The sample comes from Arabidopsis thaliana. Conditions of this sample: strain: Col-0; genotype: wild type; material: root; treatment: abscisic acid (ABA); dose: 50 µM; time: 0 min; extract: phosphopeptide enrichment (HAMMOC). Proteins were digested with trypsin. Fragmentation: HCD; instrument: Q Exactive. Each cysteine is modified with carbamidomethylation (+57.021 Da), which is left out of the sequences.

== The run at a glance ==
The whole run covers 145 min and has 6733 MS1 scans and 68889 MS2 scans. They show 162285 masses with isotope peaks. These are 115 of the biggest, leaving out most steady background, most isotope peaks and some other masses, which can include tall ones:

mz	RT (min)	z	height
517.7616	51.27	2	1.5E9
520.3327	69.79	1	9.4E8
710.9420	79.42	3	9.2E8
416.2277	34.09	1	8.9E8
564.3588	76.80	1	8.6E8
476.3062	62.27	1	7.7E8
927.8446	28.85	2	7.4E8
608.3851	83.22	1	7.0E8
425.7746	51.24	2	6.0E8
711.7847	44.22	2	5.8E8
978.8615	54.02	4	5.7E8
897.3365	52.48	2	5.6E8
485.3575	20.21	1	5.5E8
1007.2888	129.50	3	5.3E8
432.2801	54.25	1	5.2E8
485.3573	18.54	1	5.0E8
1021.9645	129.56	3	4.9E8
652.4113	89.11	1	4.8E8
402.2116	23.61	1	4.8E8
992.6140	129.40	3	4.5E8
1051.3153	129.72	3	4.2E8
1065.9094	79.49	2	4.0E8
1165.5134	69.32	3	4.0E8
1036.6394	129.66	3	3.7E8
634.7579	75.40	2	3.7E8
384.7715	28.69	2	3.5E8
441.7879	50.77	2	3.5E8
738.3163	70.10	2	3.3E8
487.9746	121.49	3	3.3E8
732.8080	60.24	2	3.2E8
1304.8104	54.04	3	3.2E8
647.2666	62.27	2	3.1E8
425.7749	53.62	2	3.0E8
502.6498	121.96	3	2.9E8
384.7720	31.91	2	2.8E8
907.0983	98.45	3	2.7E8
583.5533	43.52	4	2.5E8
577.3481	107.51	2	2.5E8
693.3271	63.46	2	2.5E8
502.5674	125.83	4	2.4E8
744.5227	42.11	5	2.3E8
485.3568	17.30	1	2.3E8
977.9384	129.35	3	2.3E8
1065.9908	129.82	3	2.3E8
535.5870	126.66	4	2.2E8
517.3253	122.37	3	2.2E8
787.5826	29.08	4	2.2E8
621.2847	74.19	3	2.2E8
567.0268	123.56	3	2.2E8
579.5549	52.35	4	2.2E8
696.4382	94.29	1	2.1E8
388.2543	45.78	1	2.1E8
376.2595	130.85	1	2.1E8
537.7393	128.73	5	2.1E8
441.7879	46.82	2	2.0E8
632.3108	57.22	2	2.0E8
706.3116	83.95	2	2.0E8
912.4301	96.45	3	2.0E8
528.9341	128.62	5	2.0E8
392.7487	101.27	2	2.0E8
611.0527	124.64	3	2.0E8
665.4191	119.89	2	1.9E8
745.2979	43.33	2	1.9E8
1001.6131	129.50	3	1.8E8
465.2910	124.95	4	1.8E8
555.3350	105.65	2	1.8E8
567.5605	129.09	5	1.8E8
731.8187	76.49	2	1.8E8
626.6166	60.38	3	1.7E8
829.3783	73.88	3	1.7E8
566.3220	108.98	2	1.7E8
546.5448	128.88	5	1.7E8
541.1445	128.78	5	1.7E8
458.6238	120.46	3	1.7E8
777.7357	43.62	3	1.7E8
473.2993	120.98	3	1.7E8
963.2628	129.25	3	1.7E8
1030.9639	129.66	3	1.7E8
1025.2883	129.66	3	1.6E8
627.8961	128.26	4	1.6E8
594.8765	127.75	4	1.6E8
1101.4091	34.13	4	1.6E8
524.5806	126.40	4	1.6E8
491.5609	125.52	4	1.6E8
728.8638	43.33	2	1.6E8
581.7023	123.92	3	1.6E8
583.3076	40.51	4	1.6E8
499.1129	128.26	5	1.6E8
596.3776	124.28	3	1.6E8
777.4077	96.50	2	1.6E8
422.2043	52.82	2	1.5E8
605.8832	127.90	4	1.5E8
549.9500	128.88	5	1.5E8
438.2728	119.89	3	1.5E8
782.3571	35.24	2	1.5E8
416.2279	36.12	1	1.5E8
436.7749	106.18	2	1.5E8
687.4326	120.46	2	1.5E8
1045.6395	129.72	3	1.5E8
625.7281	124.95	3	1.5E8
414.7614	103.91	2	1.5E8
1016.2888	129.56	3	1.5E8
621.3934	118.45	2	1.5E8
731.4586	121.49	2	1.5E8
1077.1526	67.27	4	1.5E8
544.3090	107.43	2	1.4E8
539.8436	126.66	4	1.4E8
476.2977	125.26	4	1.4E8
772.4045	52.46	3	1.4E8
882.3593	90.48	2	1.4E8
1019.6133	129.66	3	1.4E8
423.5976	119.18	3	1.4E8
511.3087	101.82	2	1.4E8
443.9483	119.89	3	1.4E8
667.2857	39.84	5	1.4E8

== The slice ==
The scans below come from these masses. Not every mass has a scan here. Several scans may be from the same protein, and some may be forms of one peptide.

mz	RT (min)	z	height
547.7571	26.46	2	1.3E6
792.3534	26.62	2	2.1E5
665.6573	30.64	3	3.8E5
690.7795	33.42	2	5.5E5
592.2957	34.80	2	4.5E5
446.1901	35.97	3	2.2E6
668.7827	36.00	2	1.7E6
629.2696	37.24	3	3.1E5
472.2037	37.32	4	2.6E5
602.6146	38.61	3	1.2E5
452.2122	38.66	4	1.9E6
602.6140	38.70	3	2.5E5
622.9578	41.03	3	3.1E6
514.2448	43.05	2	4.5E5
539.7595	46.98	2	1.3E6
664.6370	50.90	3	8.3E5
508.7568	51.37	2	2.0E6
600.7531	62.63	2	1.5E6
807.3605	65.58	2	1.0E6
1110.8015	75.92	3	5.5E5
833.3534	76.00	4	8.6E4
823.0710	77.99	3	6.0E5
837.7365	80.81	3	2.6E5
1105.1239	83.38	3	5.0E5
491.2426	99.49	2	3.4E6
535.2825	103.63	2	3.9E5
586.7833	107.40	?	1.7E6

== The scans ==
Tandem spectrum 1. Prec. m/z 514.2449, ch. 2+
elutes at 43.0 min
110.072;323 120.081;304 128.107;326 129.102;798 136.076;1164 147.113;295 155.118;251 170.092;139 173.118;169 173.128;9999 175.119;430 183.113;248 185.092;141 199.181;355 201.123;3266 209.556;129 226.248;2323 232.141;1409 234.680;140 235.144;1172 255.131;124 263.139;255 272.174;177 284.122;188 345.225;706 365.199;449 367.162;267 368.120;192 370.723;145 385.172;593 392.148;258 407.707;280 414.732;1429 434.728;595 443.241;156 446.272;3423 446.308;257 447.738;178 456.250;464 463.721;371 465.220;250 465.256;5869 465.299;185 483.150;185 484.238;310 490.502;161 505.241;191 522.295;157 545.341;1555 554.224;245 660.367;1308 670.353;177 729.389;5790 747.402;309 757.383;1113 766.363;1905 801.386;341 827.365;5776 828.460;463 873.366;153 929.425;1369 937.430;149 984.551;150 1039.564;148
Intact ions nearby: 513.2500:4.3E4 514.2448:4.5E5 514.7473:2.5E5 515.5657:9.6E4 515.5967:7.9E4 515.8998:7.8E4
Interpreted peaks: y1 +R (175.119), y2 +G (232.141), y3 +I (345.225), y4 +T (446.272), y5 +V (545.341), y6 +D (660.367), y7 +S[Phospho] (827.365), y8^2 +V (463.721), b2 +TV (201.123), b3 +S[Phospho] (368.120), b4 +D (483.150), y7-H3PO4 (729.389), y7-H3PO4^2 (365.199), y8-H3PO4 (828.460), y8-H3PO4^2 (414.732), b2-H2O (183.113), b4-H3PO4 (385.172), b5-H3PO4 (484.238), a2 (173.128), prec-H3PO4^2 (465.256), prec-H2O^2 (505.241)
Putative peptide: TVS[Phospho]DVTIGR
Certainty: confident
Alternative assignments: none in contention
From: Uncharacterized protein At1g66480 (At1g66480, Q6NLC8)

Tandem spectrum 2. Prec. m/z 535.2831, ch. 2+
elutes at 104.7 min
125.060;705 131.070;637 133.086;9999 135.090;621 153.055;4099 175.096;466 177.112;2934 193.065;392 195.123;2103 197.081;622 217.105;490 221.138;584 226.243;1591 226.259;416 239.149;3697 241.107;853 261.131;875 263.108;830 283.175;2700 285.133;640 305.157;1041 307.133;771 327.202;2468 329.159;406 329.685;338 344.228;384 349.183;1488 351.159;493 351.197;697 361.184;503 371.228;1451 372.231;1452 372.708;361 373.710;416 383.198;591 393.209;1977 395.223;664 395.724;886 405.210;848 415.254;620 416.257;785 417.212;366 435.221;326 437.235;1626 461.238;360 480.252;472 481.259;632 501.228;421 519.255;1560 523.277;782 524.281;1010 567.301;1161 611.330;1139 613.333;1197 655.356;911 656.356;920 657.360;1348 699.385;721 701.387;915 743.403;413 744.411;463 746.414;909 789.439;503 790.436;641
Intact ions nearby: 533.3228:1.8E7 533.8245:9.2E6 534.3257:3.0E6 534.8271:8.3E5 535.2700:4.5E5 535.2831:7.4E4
Interpreted peaks: -
Putative peptide: not identified

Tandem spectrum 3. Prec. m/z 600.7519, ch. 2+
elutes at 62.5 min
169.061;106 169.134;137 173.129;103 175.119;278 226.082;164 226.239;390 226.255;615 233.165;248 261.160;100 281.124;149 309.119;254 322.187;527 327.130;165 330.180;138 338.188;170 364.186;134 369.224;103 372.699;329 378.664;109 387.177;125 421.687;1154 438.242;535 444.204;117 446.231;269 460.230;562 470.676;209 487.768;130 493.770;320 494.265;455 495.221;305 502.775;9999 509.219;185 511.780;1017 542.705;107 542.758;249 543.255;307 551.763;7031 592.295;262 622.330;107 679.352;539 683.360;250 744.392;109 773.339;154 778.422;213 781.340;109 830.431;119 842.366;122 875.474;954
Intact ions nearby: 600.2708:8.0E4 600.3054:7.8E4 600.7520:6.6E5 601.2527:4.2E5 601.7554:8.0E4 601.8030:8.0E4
Interpreted peaks: y1 +R (175.119), y2 +F (322.187), y5 +QRS[Phospho] (773.339), y5^2 (387.177), y6^2 +S[Phospho] (470.676), b2 +IF (261.160), y5-H3PO4^2 (338.188), y5-NH3^2 (378.664), y6-H3PO4 (842.366), y6-H3PO4^2 (421.687), y7-H3PO4^2 (495.221), b3-H3PO4 (330.180), b6-H3PO4 (781.340), a2 (233.165), prec-H3PO4^2 (551.763)
Putative peptide: IFS[Phospho]QRS[Phospho]FR
Certainty: confident
Alternative assignments: none in contention
From: Uncharacterized membrane protein At3g27390 (At3g27390, Q8GUM4)

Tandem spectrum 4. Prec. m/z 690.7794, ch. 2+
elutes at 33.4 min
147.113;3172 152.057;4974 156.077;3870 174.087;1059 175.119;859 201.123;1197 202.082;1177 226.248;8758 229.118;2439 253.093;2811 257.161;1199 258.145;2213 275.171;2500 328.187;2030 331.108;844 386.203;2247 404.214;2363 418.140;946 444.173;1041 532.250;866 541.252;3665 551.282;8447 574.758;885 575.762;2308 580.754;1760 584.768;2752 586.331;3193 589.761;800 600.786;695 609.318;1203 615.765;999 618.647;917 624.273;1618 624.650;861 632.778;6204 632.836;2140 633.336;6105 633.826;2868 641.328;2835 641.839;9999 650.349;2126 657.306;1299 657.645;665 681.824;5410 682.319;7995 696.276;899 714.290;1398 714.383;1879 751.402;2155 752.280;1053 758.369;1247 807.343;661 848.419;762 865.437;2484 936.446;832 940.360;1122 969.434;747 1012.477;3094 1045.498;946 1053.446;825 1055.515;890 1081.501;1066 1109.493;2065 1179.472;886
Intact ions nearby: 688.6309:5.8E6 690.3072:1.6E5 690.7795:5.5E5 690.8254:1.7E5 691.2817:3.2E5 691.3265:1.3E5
Interpreted peaks: y1 +K (147.113), y2 +Q (275.171), y3 +E (404.214), y4 +F (551.282), y5 +V (650.349), y6 +T (751.402), y7 +N (865.437), y8 +M[Oxidation] (1012.477), y9 +S[Phospho] (1179.472), b2 +NS (202.082), y2-H2O (257.161), y2-NH3 (258.145), y3-H2O (386.203), y7-NH3 (848.419), y9-H3PO4 (1081.501), y9-H3PO4^2 (541.252), y10-H3PO4^2 (584.768), b4-H3PO4 (418.140), a2 (174.087)
Putative peptide: NSS[Phospho]M[Oxidation]NTVFEQK
Certainty: confident
Alternative assignments: none in contention
From: RING finger family protein (At4g39140, Q9T023)

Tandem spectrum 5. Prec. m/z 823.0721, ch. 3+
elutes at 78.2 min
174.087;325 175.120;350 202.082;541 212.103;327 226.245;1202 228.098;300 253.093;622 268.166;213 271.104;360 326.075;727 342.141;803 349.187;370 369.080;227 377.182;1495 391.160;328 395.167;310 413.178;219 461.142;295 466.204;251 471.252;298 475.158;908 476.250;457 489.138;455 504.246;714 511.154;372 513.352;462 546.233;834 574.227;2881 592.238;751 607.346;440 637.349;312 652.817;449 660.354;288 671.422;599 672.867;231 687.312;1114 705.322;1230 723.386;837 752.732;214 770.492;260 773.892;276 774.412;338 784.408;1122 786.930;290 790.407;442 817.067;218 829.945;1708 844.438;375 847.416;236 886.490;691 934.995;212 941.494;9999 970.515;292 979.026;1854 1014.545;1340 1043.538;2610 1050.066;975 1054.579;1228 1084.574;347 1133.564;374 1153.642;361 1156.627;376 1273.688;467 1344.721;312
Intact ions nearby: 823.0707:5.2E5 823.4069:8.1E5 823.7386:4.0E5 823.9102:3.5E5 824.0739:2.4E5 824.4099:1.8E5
Interpreted peaks: y1 +R (175.120), y4 +PLK (513.352), y6 +SA (671.422), y7 +V (770.492), y12 (1273.688), y12^2 (637.349), y13 +A (1344.721), y13^2 (672.867), y16^2 +SNL (829.945), y17^2 +I (886.490), y19^2 +AN (979.026), y20^2 +A (1014.545), y21^2 +A (1050.066), y22^2 +S[Phospho] (1133.564), b2 +NS (202.082), b3 +S[Phospho] (369.080), b5 +AA (511.154), y18-NH3^2 (934.995), y19-NH3^2 (970.515), y22-H3PO4^2 (1084.574), b3-H3PO4 (271.104), b4-H3PO4 (342.141), b5-H3PO4 (413.178), a2 (174.087), prec-H3PO4^3 (790.407), prec-H2O^3 (817.067), int(SS[Phospho]A) (326.075)
Putative peptide: NSS[Phospho]AAANISNLASSSNQVSAPLKR
Certainty: confident
Alternative assignments: none in contention
From: DAA1 (AXX17_At1g57580, A0A178WCS4)

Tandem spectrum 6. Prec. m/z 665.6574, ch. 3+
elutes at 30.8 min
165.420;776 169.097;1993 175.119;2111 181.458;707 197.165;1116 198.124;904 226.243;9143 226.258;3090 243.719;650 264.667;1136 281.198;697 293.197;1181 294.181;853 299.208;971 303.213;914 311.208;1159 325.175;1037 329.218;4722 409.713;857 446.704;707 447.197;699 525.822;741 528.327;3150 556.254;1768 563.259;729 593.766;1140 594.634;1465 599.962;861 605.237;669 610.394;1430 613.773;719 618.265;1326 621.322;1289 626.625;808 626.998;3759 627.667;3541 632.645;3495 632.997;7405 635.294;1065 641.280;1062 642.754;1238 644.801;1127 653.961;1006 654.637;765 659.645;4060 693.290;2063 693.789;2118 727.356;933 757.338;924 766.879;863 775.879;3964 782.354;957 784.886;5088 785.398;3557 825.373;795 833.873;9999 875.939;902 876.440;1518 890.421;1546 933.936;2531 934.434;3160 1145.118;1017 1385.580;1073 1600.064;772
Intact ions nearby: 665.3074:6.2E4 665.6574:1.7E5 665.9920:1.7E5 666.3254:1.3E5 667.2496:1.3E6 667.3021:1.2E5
Interpreted peaks: y1 +R (175.119), y2 +K (303.213), y4 +PQ (528.327), y4^2 (264.667), y6 +SS[Phospho] (782.354), y12 (1385.580), y12^2 (693.290), y15^2 +PAI (833.873), y15^3 (556.254), y16^2 +L (890.421), y17^2 +S (933.936), b3 +KSL (329.218), b6 +PAI (610.394), y7-H2O^2 (446.704), y7-NH3^2 (447.197), y15-H3PO4^2 (784.886), y15-NH3^2 (825.373), b2-H2O (198.124), b3-H2O (311.208), prec-H3PO4^3 (632.997), int(PA) (169.097), y12^2 M+1 (693.789), y17^2 M+1 (934.434)
Putative peptide: KSLPAISGSEDQSS[Phospho]PQKR
Certainty: leaning
Alternative assignments: KSLPAISGSEDQS[Phospho]SPQKR, doubtful
The peaks do not settle the modification site.
From: DNA polymerase lambda (POLL, Q9FNY4)

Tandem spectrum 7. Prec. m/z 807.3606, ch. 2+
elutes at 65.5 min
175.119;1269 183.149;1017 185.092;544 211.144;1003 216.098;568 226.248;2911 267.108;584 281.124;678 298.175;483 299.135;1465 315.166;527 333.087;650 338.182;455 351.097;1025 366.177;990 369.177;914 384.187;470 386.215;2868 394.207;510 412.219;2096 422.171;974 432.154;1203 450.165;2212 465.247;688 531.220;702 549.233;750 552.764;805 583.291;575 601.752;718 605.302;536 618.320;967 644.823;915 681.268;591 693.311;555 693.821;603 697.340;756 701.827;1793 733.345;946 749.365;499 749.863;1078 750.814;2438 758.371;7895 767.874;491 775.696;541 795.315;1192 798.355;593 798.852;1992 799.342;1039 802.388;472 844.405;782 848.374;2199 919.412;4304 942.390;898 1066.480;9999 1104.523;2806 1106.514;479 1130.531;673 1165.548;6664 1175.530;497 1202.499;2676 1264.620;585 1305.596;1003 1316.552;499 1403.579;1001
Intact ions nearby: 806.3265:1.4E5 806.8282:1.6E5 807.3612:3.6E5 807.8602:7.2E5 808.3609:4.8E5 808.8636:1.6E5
Interpreted peaks: y1 +R (175.119), y3 +PN (386.215), y6 +GAS[Phospho] (681.268), y7 +N (795.315), y8 +F (942.390), y10 +PY (1202.499), y10^2 (601.752), y11 +N (1316.552), y12 +S (1403.579), y13^2 +P (750.814), b2 +IP (211.144), b3 +S (298.175), b4 +N (412.219), y6-H3PO4 (583.291), y7-H3PO4 (697.340), y8-H3PO4 (844.405), y10-H3PO4 (1104.523), y10-H3PO4^2 (552.764), y12-H3PO4 (1305.596), y13-H3PO4^2 (701.827), b4-H2O (394.207), b11-H3PO4 (1130.531), a2 (183.149), prec-H3PO4^2 (758.371), prec-H2O^2 (798.355), prec-NH3^2 (798.852), int(PS) (185.092), int(PSN-H2O) (281.124), int(PSN) (299.135)
Putative peptide: IPSNPYFNGAS[Phospho]PNR
Certainty: confident
Alternative assignments: none in contention
From: RNA-binding (RRM/RBD/RNP motifs) family protein (MTE17.27, A0A1P8BF26)

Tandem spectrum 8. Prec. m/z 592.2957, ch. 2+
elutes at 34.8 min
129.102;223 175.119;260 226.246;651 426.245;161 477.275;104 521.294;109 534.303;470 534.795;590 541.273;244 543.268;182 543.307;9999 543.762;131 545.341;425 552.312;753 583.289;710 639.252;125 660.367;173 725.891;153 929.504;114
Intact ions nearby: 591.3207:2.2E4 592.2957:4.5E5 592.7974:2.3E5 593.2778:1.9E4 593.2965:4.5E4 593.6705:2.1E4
Relative to scan 1, the neutral mass is about 156.10 Da heavier. The peaks in common include scan 1's y1, y5 and y6. Shifted by that mass: that scan's b4 to 639.252 (b5 here).
Interpreted peaks: y1 +R (175.119), y5 (545.341), y6 +D (660.367), b5 (639.252), y9-H3PO4 (929.504), b4-H3PO4 (426.245), b5-H3PO4 (541.273), prec-H3PO4^2 (543.307), prec-H2O^2 (583.289)
Putative peptide: RTVS[Phospho]DVTIGR
Certainty: leaning
Alternative assignments: RT[Phospho]VSDVTIGR, doubtful
The peaks do not settle the modification site.
From: Uncharacterized protein At1g66480 (At1g66480, Q6NLC8)

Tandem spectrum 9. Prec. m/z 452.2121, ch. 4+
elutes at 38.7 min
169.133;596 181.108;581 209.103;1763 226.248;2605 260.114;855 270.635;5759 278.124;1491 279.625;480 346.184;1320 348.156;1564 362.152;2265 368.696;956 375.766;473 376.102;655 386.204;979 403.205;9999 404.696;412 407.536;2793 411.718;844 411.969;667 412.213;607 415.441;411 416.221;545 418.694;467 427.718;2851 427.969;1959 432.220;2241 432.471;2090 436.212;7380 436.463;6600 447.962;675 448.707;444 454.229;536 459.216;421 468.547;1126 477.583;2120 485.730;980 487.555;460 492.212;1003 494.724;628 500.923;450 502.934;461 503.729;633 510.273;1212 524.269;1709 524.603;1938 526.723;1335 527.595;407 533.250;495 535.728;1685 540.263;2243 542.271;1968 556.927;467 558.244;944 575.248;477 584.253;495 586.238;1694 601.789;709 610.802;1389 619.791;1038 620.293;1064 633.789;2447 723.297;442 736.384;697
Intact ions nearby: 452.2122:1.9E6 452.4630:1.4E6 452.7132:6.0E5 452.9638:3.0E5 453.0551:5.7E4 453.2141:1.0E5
Interpreted peaks: y4 (346.184), y5 +G (403.205), y6 +H (540.263), y6^2 (270.635), y8 +PV (736.384), y8^2 (368.696), y9^2 +S (412.213), y10^2 +M[Oxidation] (485.730), y11^2 +L (542.271), y12^2 +H (610.802), y12^3 (407.536), y14^3 +PI (477.583), y15^3 +S[Phospho] (533.250), y16^3 +A (556.927), b2 +HA (209.103), b3 +S[Phospho] (376.102), b5 +PI (586.238), b6 +H (723.297), b6^2 (362.152), b7^2 +L (418.694), b8^2 +M[Oxidation] (492.212), b9^2 +S (535.728), b10^2 +P (584.253), b11^2 +V (633.789), b12^3 +H (468.547), b13^3 +G (487.555), y11-CH4SO^2 (510.273), y12-H2O^2 (601.789), b3-H3PO4 (278.124), b9-H2O^2 (526.723), b10-H2O^2 (575.248), a2 (181.108), a5 (558.244), prec-H3PO4^4 (427.718), prec-CH4SO^4 (436.212), int(LM[Oxidation]S) (348.156), prec-H3PO4^4 M+1 (427.969), prec-CH4SO^4 M+1 (436.463)
Putative peptide: HAS[Phospho]PIHLM[Oxidation]SPVHGGGGR
Certainty: confident
Alternative assignments: none in contention
From: RNA-binding (RRM/RBD/RNP motifs) family protein (MTE17.27, A0A1P8BF26)

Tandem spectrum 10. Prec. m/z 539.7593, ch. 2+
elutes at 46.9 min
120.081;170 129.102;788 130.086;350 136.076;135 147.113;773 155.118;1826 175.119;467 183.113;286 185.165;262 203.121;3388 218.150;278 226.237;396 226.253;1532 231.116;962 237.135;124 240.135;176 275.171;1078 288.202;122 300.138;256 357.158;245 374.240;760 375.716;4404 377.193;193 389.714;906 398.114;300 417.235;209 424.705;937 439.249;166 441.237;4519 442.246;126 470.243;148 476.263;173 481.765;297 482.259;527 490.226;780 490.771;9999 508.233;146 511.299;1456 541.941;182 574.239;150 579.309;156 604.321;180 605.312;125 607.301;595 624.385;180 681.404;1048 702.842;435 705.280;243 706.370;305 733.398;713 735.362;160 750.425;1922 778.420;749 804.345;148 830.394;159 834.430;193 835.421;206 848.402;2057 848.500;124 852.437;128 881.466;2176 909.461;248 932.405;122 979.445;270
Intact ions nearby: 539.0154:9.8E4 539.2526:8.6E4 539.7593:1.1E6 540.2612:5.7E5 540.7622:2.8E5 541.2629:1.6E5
Interpreted peaks: y1 +K (147.113), y2 +A (218.150), y3 +G (275.171), y4 +V (374.240), y5 +H (511.299), y6 +I (624.385), y7 +G (681.404), y8 +S[Phospho] (848.402), y8^2 (424.705), y9 +M (979.445), y9^2 (490.226), b2 +VM (231.116), b3 +S[Phospho] (398.114), b6 +GIH (705.280), b7 +V (804.345), b9 +GA (932.405), y1-H2O (129.102), y1-NH3 (130.086), y8-H3PO4 (750.425), y8-H2O (830.394), y8-H3PO4^2 (375.716), y9-H3PO4 (881.466), y9-H3PO4^2 (441.237), b3-H3PO4 (300.138), b4-H3PO4 (357.158), b5-H3PO4 (470.243), b6-H3PO4 (607.301), b7-H3PO4 (706.370), b9-H3PO4 (834.430), a2 (203.121), prec-H3PO4^2 (490.771), int(HV) (237.135)
Putative peptide: VMS[Phospho]GIHVGAK
Certainty: confident
Alternative assignments: none in contention
From: Uncharacterized protein At1g66480 (At1g66480, Q6NLC8)

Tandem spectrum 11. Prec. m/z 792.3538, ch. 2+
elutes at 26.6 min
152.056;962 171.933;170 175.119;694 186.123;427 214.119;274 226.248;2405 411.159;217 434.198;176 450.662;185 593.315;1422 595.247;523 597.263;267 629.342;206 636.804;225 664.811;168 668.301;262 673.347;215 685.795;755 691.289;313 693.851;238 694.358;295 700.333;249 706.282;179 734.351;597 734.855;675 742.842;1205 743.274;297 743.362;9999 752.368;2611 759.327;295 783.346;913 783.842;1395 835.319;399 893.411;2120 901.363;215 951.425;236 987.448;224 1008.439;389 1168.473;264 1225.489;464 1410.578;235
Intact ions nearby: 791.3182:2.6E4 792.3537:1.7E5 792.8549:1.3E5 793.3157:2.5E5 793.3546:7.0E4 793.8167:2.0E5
Interpreted peaks: y1 +R (175.119), y4 +GSD (434.198), y5 +Y (597.263), y6 +A (668.301), y8 +PQ (893.411), y12^2 (685.795), b2 +NV (214.119), b6 (691.289), b9 +PQA (987.448), y12-H3PO4^2 (636.804), b6-H3PO4 (593.315), a2 (186.123), prec-H3PO4^2 (743.362), prec-H2O^2 (783.346), prec-NH3^2 (783.842)
Putative peptide: NVPRGS[Phospho]PQAYGSDR
Certainty: fairly confident
Alternative assignments: none in contention
From: At3g62330 (T12C14_30, Q9LZQ7)

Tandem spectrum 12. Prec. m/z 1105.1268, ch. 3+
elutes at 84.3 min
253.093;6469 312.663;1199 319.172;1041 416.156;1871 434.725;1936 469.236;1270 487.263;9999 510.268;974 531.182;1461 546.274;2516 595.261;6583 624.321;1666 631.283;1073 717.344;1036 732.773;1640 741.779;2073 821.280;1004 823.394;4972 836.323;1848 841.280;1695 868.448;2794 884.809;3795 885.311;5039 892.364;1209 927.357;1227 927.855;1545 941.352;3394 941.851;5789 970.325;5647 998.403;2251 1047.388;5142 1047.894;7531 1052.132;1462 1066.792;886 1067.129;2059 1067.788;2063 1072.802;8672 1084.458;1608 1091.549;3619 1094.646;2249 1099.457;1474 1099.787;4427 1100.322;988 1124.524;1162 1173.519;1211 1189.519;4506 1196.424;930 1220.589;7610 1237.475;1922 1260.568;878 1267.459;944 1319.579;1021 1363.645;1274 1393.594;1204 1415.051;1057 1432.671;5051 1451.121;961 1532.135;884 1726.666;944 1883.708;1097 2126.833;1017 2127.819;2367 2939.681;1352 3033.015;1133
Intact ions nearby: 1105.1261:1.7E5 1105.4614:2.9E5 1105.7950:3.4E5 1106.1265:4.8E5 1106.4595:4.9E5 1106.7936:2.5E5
Interpreted peaks: y4 (510.268), y7 +PTD (823.394), y11 (1220.589), y13 +PD (1432.671), b13^2 (884.809), b14^2 +L (941.352), b16^2 +PD (1047.388), b14-H3PO4^2 (892.364), b16-H3PO4^2 (998.403), b20-NH3^2 (1237.475), prec-NH3^3 (1099.457), b13^2 M+1 (885.311), b14^2 M+1 (941.851), b16^2 M+1 (1047.894), prec-NH3^3 M+1 (1099.787)
Putative peptide: [Gln->pyro-Glu]-QRS[Phospho]EERCDEEEEQLPDPNSVPTDFTSR
Certainty: tentative
Alternative assignments: none in contention
From: At3g62330 (T12C14_30, Q9LZQ7), if the peptide is right

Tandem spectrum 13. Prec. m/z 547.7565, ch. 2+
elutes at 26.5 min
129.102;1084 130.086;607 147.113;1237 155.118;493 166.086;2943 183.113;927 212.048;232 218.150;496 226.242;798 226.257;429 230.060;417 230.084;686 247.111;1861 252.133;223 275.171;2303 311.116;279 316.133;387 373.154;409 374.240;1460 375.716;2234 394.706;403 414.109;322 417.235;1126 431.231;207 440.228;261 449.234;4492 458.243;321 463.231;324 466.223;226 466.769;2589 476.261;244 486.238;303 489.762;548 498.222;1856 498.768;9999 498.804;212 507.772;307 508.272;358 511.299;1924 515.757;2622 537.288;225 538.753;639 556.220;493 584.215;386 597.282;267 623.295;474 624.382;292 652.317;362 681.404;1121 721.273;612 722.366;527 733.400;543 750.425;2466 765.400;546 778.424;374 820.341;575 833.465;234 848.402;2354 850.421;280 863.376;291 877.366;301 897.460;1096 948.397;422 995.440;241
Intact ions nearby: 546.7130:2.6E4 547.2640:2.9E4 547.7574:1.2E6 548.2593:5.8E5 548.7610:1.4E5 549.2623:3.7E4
Compared with scan 10, this peptide measures about 15.99 Da heavier. Recurring here: scan 10's y1, y2, y3, y4, y5, y6, y7 and y8. Moved by the same mass: scan 10's b2 to 247.111, b3 to 414.109, b6 to 721.273, b7 to 820.341, b9 to 948.397.
Interpreted peaks: y1 +K (147.113), y2 +A (218.150), y3 +G (275.171), y4 +V (374.240), y5 +H (511.299), y6 +I (624.382), y7 +G (681.404), y8 +S[Phospho] (848.402), y9 +M[Oxidation] (995.440), y9^2 (498.222), b2 +VM[Oxidation] (247.111), b3 +S[Phospho] (414.109), b5 +GI (584.215), b6 +H (721.273), b7 +V (820.341), b8 +G (877.366), b9 +A (948.397), y1-H2O (129.102), y1-NH3 (130.086), y8-H3PO4 (750.425), y8-H3PO4^2 (375.716), y9-H3PO4 (897.460), y9-H3PO4^2 (449.234), y9-CH4SO^2 (466.223), b2-CH4SO (183.113), b3-H3PO4 (316.133), b4-H3PO4 (373.154), b5-H3PO4 (486.238), b6-H3PO4 (623.295), b7-H3PO4 (722.366), b9-H3PO4 (850.421), a5 (556.220), prec-H3PO4^2 (498.768), prec-CH4SO^2 (515.757), prec-H2O^2 (538.753)
Putative peptide: VM[Oxidation]S[Phospho]GIHVGAK
Certainty: confident
Alternative assignments: none in contention
From: Uncharacterized protein At1g66480 (At1g66480, Q6NLC8)

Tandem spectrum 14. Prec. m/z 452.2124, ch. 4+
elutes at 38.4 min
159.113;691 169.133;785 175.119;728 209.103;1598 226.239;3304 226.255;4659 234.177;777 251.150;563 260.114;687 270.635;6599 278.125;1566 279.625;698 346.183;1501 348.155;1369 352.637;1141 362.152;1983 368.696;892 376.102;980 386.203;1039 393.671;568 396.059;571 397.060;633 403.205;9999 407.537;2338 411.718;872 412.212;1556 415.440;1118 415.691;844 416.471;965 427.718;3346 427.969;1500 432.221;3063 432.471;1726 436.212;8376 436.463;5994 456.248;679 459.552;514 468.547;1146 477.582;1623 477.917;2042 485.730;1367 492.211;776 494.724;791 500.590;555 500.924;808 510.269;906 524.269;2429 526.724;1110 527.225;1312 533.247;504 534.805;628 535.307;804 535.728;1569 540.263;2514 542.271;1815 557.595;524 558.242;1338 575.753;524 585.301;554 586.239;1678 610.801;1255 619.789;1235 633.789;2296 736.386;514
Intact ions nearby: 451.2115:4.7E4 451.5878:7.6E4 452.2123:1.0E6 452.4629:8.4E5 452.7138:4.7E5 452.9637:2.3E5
The same precursor as scan 9 and at about the same time. Shared peaks include that scan's y8^2, y9^2, y10^2, y11^2, y12^2, y12^3, y14^3 and y15^3.
Interpreted peaks: y1 +R (175.119), y4 +GGG (346.183), y5 +G (403.205), y6 +H (540.263), y6^2 (270.635), y8 +PV (736.386), y8^2 (368.696), y9^2 +S (412.212), y10^2 +M[Oxidation] (485.730), y11^2 +L (542.271), y12^2 +H (610.801), y12^3 (407.537), y14^3 +PI (477.582), y15^3 +S[Phospho] (533.247), b2 +HA (209.103), b3 +S[Phospho] (376.102), b5 +PI (586.239), b6^2 +H (362.152), b8^2 +LM[Oxidation] (492.211), b9^2 +S (535.728), b11^2 +PV (633.789), b12^3 +H (468.547), y11-CH4SO^2 (510.269), b3-H3PO4 (278.125), b9-H2O^2 (526.724), a5 (558.242), prec-H3PO4^4 (427.718), prec-CH4SO^4 (436.212), int(IH) (251.150), prec-H3PO4^4 M+1 (427.969), prec-CH4SO^4 M+1 (436.463), y14^3 M+1 (477.917), b9-H2O^2 M+1 (527.225)
Putative peptide: HAS[Phospho]PIHLM[Oxidation]SPVHGGGGR
Certainty: confident
Alternative assignments: none in contention
From: RNA-binding (RRM/RBD/RNP motifs) family protein (MTE17.27, A0A1P8BF26)

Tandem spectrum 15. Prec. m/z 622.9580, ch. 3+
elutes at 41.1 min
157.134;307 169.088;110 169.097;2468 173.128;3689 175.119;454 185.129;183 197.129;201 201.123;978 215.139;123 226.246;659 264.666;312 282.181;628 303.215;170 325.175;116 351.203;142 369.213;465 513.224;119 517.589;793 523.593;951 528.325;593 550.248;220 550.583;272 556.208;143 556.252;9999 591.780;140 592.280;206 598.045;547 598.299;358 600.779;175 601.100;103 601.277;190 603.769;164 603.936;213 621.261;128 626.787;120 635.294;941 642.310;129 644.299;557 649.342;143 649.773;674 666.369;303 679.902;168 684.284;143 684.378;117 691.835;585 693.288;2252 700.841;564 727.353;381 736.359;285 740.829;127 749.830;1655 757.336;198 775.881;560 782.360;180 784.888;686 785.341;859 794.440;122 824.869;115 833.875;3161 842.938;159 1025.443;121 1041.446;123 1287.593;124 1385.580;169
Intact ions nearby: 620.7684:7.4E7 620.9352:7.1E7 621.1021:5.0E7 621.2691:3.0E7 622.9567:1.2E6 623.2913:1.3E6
Interpreted peaks: y1 +R (175.119), y2 +K (303.215), y4 +PQ (528.325), y4^2 (264.666), y6 +SS[Phospho] (782.360), y8 +DQ (1025.443), y8^2 (513.224), y10^2 +SE (621.261), y11^2 +G (649.773), y12 +S (1385.580), y12^2 (693.288), y13^2 +I (749.830), y15^2 +PA (833.875), y15^3 (556.252), b2 +SL (201.123), b4 +PA (369.213), y6-H3PO4 (684.378), y11-H3PO4^2 (600.779), y12-H3PO4 (1287.593), y12-H3PO4^2 (644.299), y12-H2O^2 (684.284), y13-H3PO4^2 (700.841), y13-H2O^2 (740.829), y14-H3PO4^2 (736.359), y15-H3PO4^2 (784.888), y15-H2O^2 (824.869), b4-H2O (351.203), a2 (173.128), int(AI-CO) (157.134), int(PA) (169.097), int(AI) (185.129), int(LPA) (282.181), y11-H3PO4^2 M+1 (601.277)
Putative peptide: SLPAISGSEDQSS[Phospho]PQKR
Certainty: leaning
Alternative assignments: SLPAISGSEDQS[Phospho]SPQKR, doubtful
The peaks do not settle the modification site.
From: DNA polymerase lambda (POLL, Q9FNY4)

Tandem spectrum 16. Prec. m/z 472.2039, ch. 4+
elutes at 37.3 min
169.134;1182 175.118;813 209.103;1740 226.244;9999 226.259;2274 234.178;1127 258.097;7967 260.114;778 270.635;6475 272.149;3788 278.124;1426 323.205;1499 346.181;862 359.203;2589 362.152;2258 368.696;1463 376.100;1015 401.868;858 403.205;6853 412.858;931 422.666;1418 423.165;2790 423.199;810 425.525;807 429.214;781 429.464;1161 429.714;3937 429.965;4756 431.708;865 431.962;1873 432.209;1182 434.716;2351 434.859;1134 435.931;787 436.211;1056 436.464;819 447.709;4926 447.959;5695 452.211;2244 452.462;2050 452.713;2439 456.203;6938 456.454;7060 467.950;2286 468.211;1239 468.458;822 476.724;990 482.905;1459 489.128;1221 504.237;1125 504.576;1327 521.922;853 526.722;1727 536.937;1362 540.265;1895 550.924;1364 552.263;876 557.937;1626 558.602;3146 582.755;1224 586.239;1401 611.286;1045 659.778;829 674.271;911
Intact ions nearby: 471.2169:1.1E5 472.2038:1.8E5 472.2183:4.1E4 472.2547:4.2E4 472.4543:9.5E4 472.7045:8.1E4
Relative to scan 14, this peptide measures about 79.97 Da heavier. Shared peaks include that scan's b5, b6^2, y1, y4, y5, y6, y6^2 and y8^2. Shifted by that mass, divided by the ion's charge: scan 14's y14^3 to 504.237.
Interpreted peaks: y1 +R (175.118), y4 +GGG (346.181), y5 +G (403.205), y6 +H (540.265), y6^2 (270.635), y8^2 +PV (368.696), y14^3 (504.237), b2 +HA (209.103), b3 +S[Phospho] (376.100), b5 +PI (586.239), b6^2 +H (362.152), y10-H3PO4^2 (476.724), b3-H3PO4 (278.124), b9-H3PO4^2 (526.722), prec-H3PO4^4 (447.709), prec-CH4SO^4 (456.203), prec-NH3^4 (467.950), prec-H3PO4^4 M+1 (447.959), prec-CH4SO^4 M+1 (456.454), y14^3 M+1 (504.576)
Putative peptide: HAS[Phospho]PIHLM[Oxidation]S[Phospho]PVHGGGGR
Certainty: confident
Alternative assignments: none in contention
From: RNA-binding (RRM/RBD/RNP motifs) family protein (MTE17.27, A0A1P8BF26)

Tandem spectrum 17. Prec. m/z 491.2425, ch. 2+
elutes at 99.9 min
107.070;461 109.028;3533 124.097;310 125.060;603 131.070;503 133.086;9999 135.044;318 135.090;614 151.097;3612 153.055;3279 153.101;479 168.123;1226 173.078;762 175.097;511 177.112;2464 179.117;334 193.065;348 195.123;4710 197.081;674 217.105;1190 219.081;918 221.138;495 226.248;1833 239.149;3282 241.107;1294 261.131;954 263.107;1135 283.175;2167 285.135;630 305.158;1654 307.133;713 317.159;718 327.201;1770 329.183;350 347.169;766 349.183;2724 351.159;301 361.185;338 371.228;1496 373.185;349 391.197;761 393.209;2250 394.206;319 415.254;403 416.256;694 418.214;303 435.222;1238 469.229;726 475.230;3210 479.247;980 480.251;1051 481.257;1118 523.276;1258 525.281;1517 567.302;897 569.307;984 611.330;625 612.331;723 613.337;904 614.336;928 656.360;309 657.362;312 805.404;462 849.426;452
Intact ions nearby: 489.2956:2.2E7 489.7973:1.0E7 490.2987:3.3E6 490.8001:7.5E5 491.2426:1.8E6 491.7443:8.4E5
Interpreted peaks: -
Putative peptide: no confident match

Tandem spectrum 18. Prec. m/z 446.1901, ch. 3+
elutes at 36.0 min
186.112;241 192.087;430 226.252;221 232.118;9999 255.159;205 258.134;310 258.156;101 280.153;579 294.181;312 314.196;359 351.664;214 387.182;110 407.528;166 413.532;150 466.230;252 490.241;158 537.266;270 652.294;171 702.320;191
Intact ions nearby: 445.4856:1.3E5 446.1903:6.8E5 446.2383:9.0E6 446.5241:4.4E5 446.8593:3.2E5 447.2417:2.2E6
Interpreted peaks: y2 +FK (294.181), y4 +GD (466.230), y5 +A (537.266), y6 +D (652.294), b2 +TR (258.156), b4-H3PO4 (490.241), b6-H3PO4 (702.320), b6-H3PO4^2 (351.664), b7-H3PO4^2 (387.182), prec-H3PO4^3 (413.532)
Putative peptide: TRYS[Phospho]PDAGDFK
Certainty: fairly confident
Alternative assignments: none in contention
From: DNA polymerase lambda (POLL, Q9FNY4)

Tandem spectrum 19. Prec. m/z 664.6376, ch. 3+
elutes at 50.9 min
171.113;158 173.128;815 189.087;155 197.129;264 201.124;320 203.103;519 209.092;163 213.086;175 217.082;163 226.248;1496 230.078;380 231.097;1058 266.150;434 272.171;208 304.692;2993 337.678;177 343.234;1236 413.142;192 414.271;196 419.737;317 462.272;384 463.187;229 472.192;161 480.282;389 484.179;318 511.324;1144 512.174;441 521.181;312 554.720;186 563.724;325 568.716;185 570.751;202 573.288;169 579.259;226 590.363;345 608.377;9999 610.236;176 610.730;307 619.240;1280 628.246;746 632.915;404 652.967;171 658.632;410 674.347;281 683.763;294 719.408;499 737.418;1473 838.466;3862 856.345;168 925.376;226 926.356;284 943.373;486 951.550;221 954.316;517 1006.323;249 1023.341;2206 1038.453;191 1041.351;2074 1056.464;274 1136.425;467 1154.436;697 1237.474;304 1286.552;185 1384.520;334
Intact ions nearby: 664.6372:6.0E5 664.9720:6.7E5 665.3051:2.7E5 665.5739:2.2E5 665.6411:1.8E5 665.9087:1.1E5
Interpreted peaks: y3 +PVK (343.234), y4 +A (414.271), y5 +P (511.324), y6 +P (608.377), y6^2 (304.692), y7 +E (737.418), y8 +T (838.466), y8^2 (419.737), y9 +I (951.550), b2 +DN (230.078), b7^2 (413.142), b8 +E (954.316), b9 +S (1041.351), b9^2 (521.181), b10 +I (1154.436), b11^2 +T (628.246), b12 +E (1384.520), y7-H2O (719.408), b5-H3PO4 (484.179), b8-H3PO4 (856.345), b9-H3PO4 (943.373), b9-H2O (1023.341), b9-H3PO4^2 (472.192), b9-H2O^2 (512.174), b10-H3PO4 (1056.464), b10-H2O (1136.425), b10-H2O^2 (568.716), b11-H2O (1237.474), b11-H3PO4^2 (579.259), b11-H2O^2 (619.240), b12-H3PO4 (1286.552), b12-H2O^2 (683.763), prec-H2O^3 (658.632), int(SI-CO) (173.128), int(ES-CO) (189.087), int(PV) (197.129), int(SI) (201.124), int(TE-CO) (203.103), int(TE-H2O) (213.086), int(ES) (217.082), int(TE) (231.097), int(PPA) (266.150), int(PPAPV) (462.272)
Putative peptide: DNNS[Phospho]AKDESITEPPAPVK
Certainty: confident
Alternative assignments: none in contention
From: Uncharacterized membrane protein At3g27390 (At3g27390, Q8GUM4)

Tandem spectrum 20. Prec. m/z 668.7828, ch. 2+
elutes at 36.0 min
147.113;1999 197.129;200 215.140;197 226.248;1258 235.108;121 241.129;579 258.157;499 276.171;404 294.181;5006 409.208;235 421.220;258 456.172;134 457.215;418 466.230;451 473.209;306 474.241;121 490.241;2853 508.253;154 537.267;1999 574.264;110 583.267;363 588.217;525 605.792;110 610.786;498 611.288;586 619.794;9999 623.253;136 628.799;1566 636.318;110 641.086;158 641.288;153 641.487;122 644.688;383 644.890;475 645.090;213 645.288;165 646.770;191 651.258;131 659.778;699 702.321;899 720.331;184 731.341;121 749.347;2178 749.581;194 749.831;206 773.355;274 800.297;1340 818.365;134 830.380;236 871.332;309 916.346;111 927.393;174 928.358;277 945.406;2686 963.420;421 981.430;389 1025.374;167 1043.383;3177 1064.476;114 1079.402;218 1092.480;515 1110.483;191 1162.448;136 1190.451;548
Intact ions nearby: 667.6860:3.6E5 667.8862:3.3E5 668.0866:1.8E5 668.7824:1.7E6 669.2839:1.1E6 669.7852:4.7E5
The same neutral mass as scan 18, at another charge and at about the same time. Shared peaks include scan 18's b2, y2, y4 and y5.
Interpreted peaks: y1 +K (147.113), y2 +F (294.181), y3 +D (409.208), y4 +G (466.230), y5 +A (537.267), y7 +PD (749.347), y8 +S[Phospho] (916.346), y9 +Y (1079.402), b2 +TR (258.157), b3 +Y (421.220), b4 +S[Phospho] (588.217), b6 +PD (800.297), b7 +A (871.332), b8 +G (928.358), b9 +D (1043.383), b10 +F (1190.451), y2-H2O (276.171), y7-H2O (731.341), y8-H3PO4 (818.365), y9-H3PO4 (981.430), b2-NH3 (241.129), b4-H3PO4 (490.241), b6-H3PO4 (702.321), b7-H3PO4 (773.355), b8-H3PO4 (830.380), b8-NH3^2 (456.172), b9-H3PO4 (945.406), b9-H2O (1025.374), b9-H3PO4^2 (473.209), b10-H3PO4 (1092.480), prec-H3PO4^2 (619.794), prec-H2O^2 (659.778)
Putative peptide: TRYS[Phospho]PDAGDFK
Certainty: confident
Alternative assignments: none in contention
From: DNA polymerase lambda (POLL, Q9FNY4)

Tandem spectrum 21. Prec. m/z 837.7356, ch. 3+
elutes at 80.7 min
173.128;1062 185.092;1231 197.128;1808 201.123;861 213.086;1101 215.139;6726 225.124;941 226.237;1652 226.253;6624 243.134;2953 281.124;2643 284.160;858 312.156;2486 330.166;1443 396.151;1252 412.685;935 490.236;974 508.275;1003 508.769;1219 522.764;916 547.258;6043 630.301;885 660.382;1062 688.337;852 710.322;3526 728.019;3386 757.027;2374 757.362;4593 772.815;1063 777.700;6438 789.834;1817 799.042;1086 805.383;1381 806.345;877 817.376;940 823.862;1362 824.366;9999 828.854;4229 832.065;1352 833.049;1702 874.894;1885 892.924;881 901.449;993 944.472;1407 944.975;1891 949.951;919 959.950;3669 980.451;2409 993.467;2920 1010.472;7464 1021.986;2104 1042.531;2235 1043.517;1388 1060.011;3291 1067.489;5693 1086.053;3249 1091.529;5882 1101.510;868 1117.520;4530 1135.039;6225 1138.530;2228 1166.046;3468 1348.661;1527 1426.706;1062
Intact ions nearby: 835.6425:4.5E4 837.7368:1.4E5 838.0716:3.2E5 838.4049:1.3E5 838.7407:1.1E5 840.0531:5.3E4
Interpreted peaks: y5 (490.236), y6 +G (547.258), y7 +Y (710.322), y8 +N (824.366), y8^2 (412.685), y10 +GV (980.451), y11 +S (1067.489), y12 +A (1138.530), y14 +PL (1348.661), y17^2 +IRS[Phospho] (892.924), y18^2 +N (949.951), y19^2 +S (993.467), y21^2 +PV (1091.529), y21^3 (728.019), y22^2 +S (1135.039), y22^3 (757.027), b2 +EI (243.134), b3 +S (330.166), b17^2 (901.449), y8-H2O (806.345), y19-H3PO4^2 (944.472), y21-H3PO4^2 (1042.531), y22-H3PO4^2 (1086.053), b2-H2O (225.124), b3-H2O (312.156), b5-H2O (508.275), b13-H2O (1426.706), a2 (215.139), prec-NH3^3 (832.065), int(IS-CO) (173.128), int(SP) (185.092), int(PV) (197.128), int(IS) (201.123), int(SPV) (284.160), y22^3 M+1 (757.362), y19-H3PO4^2 M+1 (944.975)
Putative peptide: EISPVSNIRS[Phospho]PLASGVNYGGGSNR
Certainty: confident
Alternative assignments: none in contention
From: RNA-binding (RRM/RBD/RNP motifs) family protein (MTE17.27, A0A1P8BF26)

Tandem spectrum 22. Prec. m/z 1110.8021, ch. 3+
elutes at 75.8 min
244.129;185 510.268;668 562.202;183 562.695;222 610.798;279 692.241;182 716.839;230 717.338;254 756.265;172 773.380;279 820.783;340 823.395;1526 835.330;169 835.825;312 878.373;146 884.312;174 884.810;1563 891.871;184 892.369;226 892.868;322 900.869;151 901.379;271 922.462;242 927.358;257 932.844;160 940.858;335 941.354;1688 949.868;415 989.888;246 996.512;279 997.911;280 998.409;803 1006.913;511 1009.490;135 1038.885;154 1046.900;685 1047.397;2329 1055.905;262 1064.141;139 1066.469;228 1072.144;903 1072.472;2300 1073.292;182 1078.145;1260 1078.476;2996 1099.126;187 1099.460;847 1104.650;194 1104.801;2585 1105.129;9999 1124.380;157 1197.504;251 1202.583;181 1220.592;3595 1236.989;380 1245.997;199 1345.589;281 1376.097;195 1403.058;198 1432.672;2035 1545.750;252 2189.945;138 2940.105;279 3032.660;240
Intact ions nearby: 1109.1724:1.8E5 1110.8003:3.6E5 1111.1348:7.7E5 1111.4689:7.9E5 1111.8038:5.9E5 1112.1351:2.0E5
Interpreted peaks: y4 (510.268), y7 +PTD (823.395), y8 +V (922.462), y9 +S (1009.490), y11 +PN (1220.592), y11^2 (610.798), y13 +PD (1432.672), y13^2 (716.839), y14 +L (1545.750), y14^2 (773.380), b14^2 (949.868), b16^2 +PD (1055.905), y11-H2O (1202.583), b5-H2O (692.241), b8-NH3 (1124.380), b8-H2O^2 (562.202), b8-NH3^2 (562.695), b11-NH3^2 (756.265), b12-NH3^2 (820.783), b13-H2O^2 (884.312), b13-NH3^2 (884.810), b14-H3PO4^2 (900.869), b14-H2O^2 (940.858), b14-NH3^2 (941.354), b16-H3PO4^2 (1006.913), b16-H2O^2 (1046.900), b16-NH3^2 (1047.397), b20-NH3^2 (1245.997), prec-H3PO4^3 (1078.145), prec-H2O^3 (1104.801), prec-NH3^3 (1105.129), y13^2 M+1 (717.338), prec-H3PO4^3 M+1 (1078.476)
Putative peptide: QRS[Phospho]EERCDEEEEQLPDPNSVPTDFTSR
Certainty: fairly confident
Alternative assignments: none in contention
From: At3g62330 (T12C14_30, Q9LZQ7)

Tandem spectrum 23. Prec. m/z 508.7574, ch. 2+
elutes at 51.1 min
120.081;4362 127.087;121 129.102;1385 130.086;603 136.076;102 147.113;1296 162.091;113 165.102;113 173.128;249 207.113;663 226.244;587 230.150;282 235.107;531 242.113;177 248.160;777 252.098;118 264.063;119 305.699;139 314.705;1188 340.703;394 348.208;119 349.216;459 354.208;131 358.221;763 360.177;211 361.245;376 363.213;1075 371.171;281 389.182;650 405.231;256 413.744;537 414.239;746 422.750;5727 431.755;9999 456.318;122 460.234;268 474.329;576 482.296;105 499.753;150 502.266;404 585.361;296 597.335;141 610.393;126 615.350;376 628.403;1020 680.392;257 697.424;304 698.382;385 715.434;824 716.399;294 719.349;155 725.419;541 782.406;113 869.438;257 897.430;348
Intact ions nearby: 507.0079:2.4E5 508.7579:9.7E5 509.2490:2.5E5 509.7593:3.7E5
Interpreted peaks: y1 +K (147.113), y2 +T (248.160), y3 +L (361.245), y7 (869.438), y1-H2O (129.102), y1-NH3 (130.086), y2-H2O (230.150), prec-H2O^2 (499.753), imm. F (120.081)
Putative peptide: FLDVT[Phospho]LTK
Certainty: leaning
Alternative assignments: none in contention
From: CTP synthase (AT9943_LOCUS14612, A0A7G2EX18), if the peptide is right

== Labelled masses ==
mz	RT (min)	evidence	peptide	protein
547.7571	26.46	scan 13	VM[Oxidation]S[Phospho]GIHVGAK	At1g66480
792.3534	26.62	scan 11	NVPRGS[Phospho]PQAYGSDR	At3g62330 (Q9LZQ7)
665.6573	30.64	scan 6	KSLPAISGSEDQSS[Phospho]PQKR (site uncertain)	POLL
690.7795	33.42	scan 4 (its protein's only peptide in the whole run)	NSS[Phospho]M[Oxidation]NTVFEQK	RING finger family protein (Q9T023) (rests on one peptide)
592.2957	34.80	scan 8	RTVS[Phospho]DVTIGR (site uncertain)	At1g66480
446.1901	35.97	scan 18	TRYS[Phospho]PDAGDFK	POLL
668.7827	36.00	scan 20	TRYS[Phospho]PDAGDFK	POLL
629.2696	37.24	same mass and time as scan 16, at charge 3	HAS[Phospho]PIHLM[Oxidation]S[Phospho]PVHGGGGR	MTE17.27
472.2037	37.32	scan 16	HAS[Phospho]PIHLM[Oxidation]S[Phospho]PVHGGGGR	MTE17.27
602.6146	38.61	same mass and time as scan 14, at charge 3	HAS[Phospho]PIHLM[Oxidation]SPVHGGGGR	MTE17.27
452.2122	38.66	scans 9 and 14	HAS[Phospho]PIHLM[Oxidation]SPVHGGGGR	MTE17.27
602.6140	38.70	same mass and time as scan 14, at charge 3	HAS[Phospho]PIHLM[Oxidation]SPVHGGGGR	MTE17.27
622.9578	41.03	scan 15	SLPAISGSEDQSS[Phospho]PQKR (site uncertain)	POLL
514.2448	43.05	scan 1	TVS[Phospho]DVTIGR	At1g66480
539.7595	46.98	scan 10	VMS[Phospho]GIHVGAK	At1g66480
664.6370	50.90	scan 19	DNNS[Phospho]AKDESITEPPAPVK	At3g27390
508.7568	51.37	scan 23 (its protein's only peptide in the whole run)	FLDVT[Phospho]LTK (uncertain)	CTP synthase (A0A7G2EX18), if the peptide is right (rests on one peptide)
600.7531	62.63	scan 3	IFS[Phospho]QRS[Phospho]FR	At3g27390
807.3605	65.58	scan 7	IPSNPYFNGAS[Phospho]PNR	MTE17.27
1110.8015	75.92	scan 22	QRS[Phospho]EERCDEEEEQLPDPNSVPTDFTSR	At3g62330 (Q9LZQ7)
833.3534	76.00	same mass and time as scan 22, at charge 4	QRS[Phospho]EERCDEEEEQLPDPNSVPTDFTSR	At3g62330 (Q9LZQ7)
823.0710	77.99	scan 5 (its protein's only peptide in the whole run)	NSS[Phospho]AAANISNLASSSNQVSAPLKR	DAA1 (A0A178WCS4) (rests on one peptide)
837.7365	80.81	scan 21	EISPVSNIRS[Phospho]PLASGVNYGGGSNR	MTE17.27
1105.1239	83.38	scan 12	[Gln->pyro-Glu]-QRS[Phospho]EERCDEEEEQLPDPNSVPTDFTSR (uncertain)	At3g62330 (Q9LZQ7), if the peptide is right
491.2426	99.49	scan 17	unknown	-
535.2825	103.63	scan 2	unknown	-
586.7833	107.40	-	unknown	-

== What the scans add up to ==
- Scans 1, 8, 10 and 13: 3 peptides of Uncharacterized protein At1g66480 (At1g66480, Q6NLC8). These scans cover residues 96-105 and 116-125 of its 225 residues.
- Scans 3 and 19: 2 peptides of Uncharacterized membrane protein At3g27390 (At3g27390, Q8GUM4). These scans cover residues 536-553 and 558-565 of its 588 residues.
- Scans 6, 15, 18 and 20: 3 peptides of DNA polymerase lambda (POLL, Q9FNY4). These scans cover residues 121-149 of its 529 residues.
- Scans 7, 9, 14, 16 and 21: 3 peptides of RNA-binding (RRM/RBD/RNP motifs) family protein (MTE17.27, A0A1P8BF26). These scans cover residues 139-155, 236-259 and 328-341 of its 507 residues.
- Scans 11 and 22: 2 peptides of At3g62330 (T12C14_30, Q9LZQ7). These scans cover residues 42-68 and 253-266 of its 479 residues. Scan 12 may belong here too.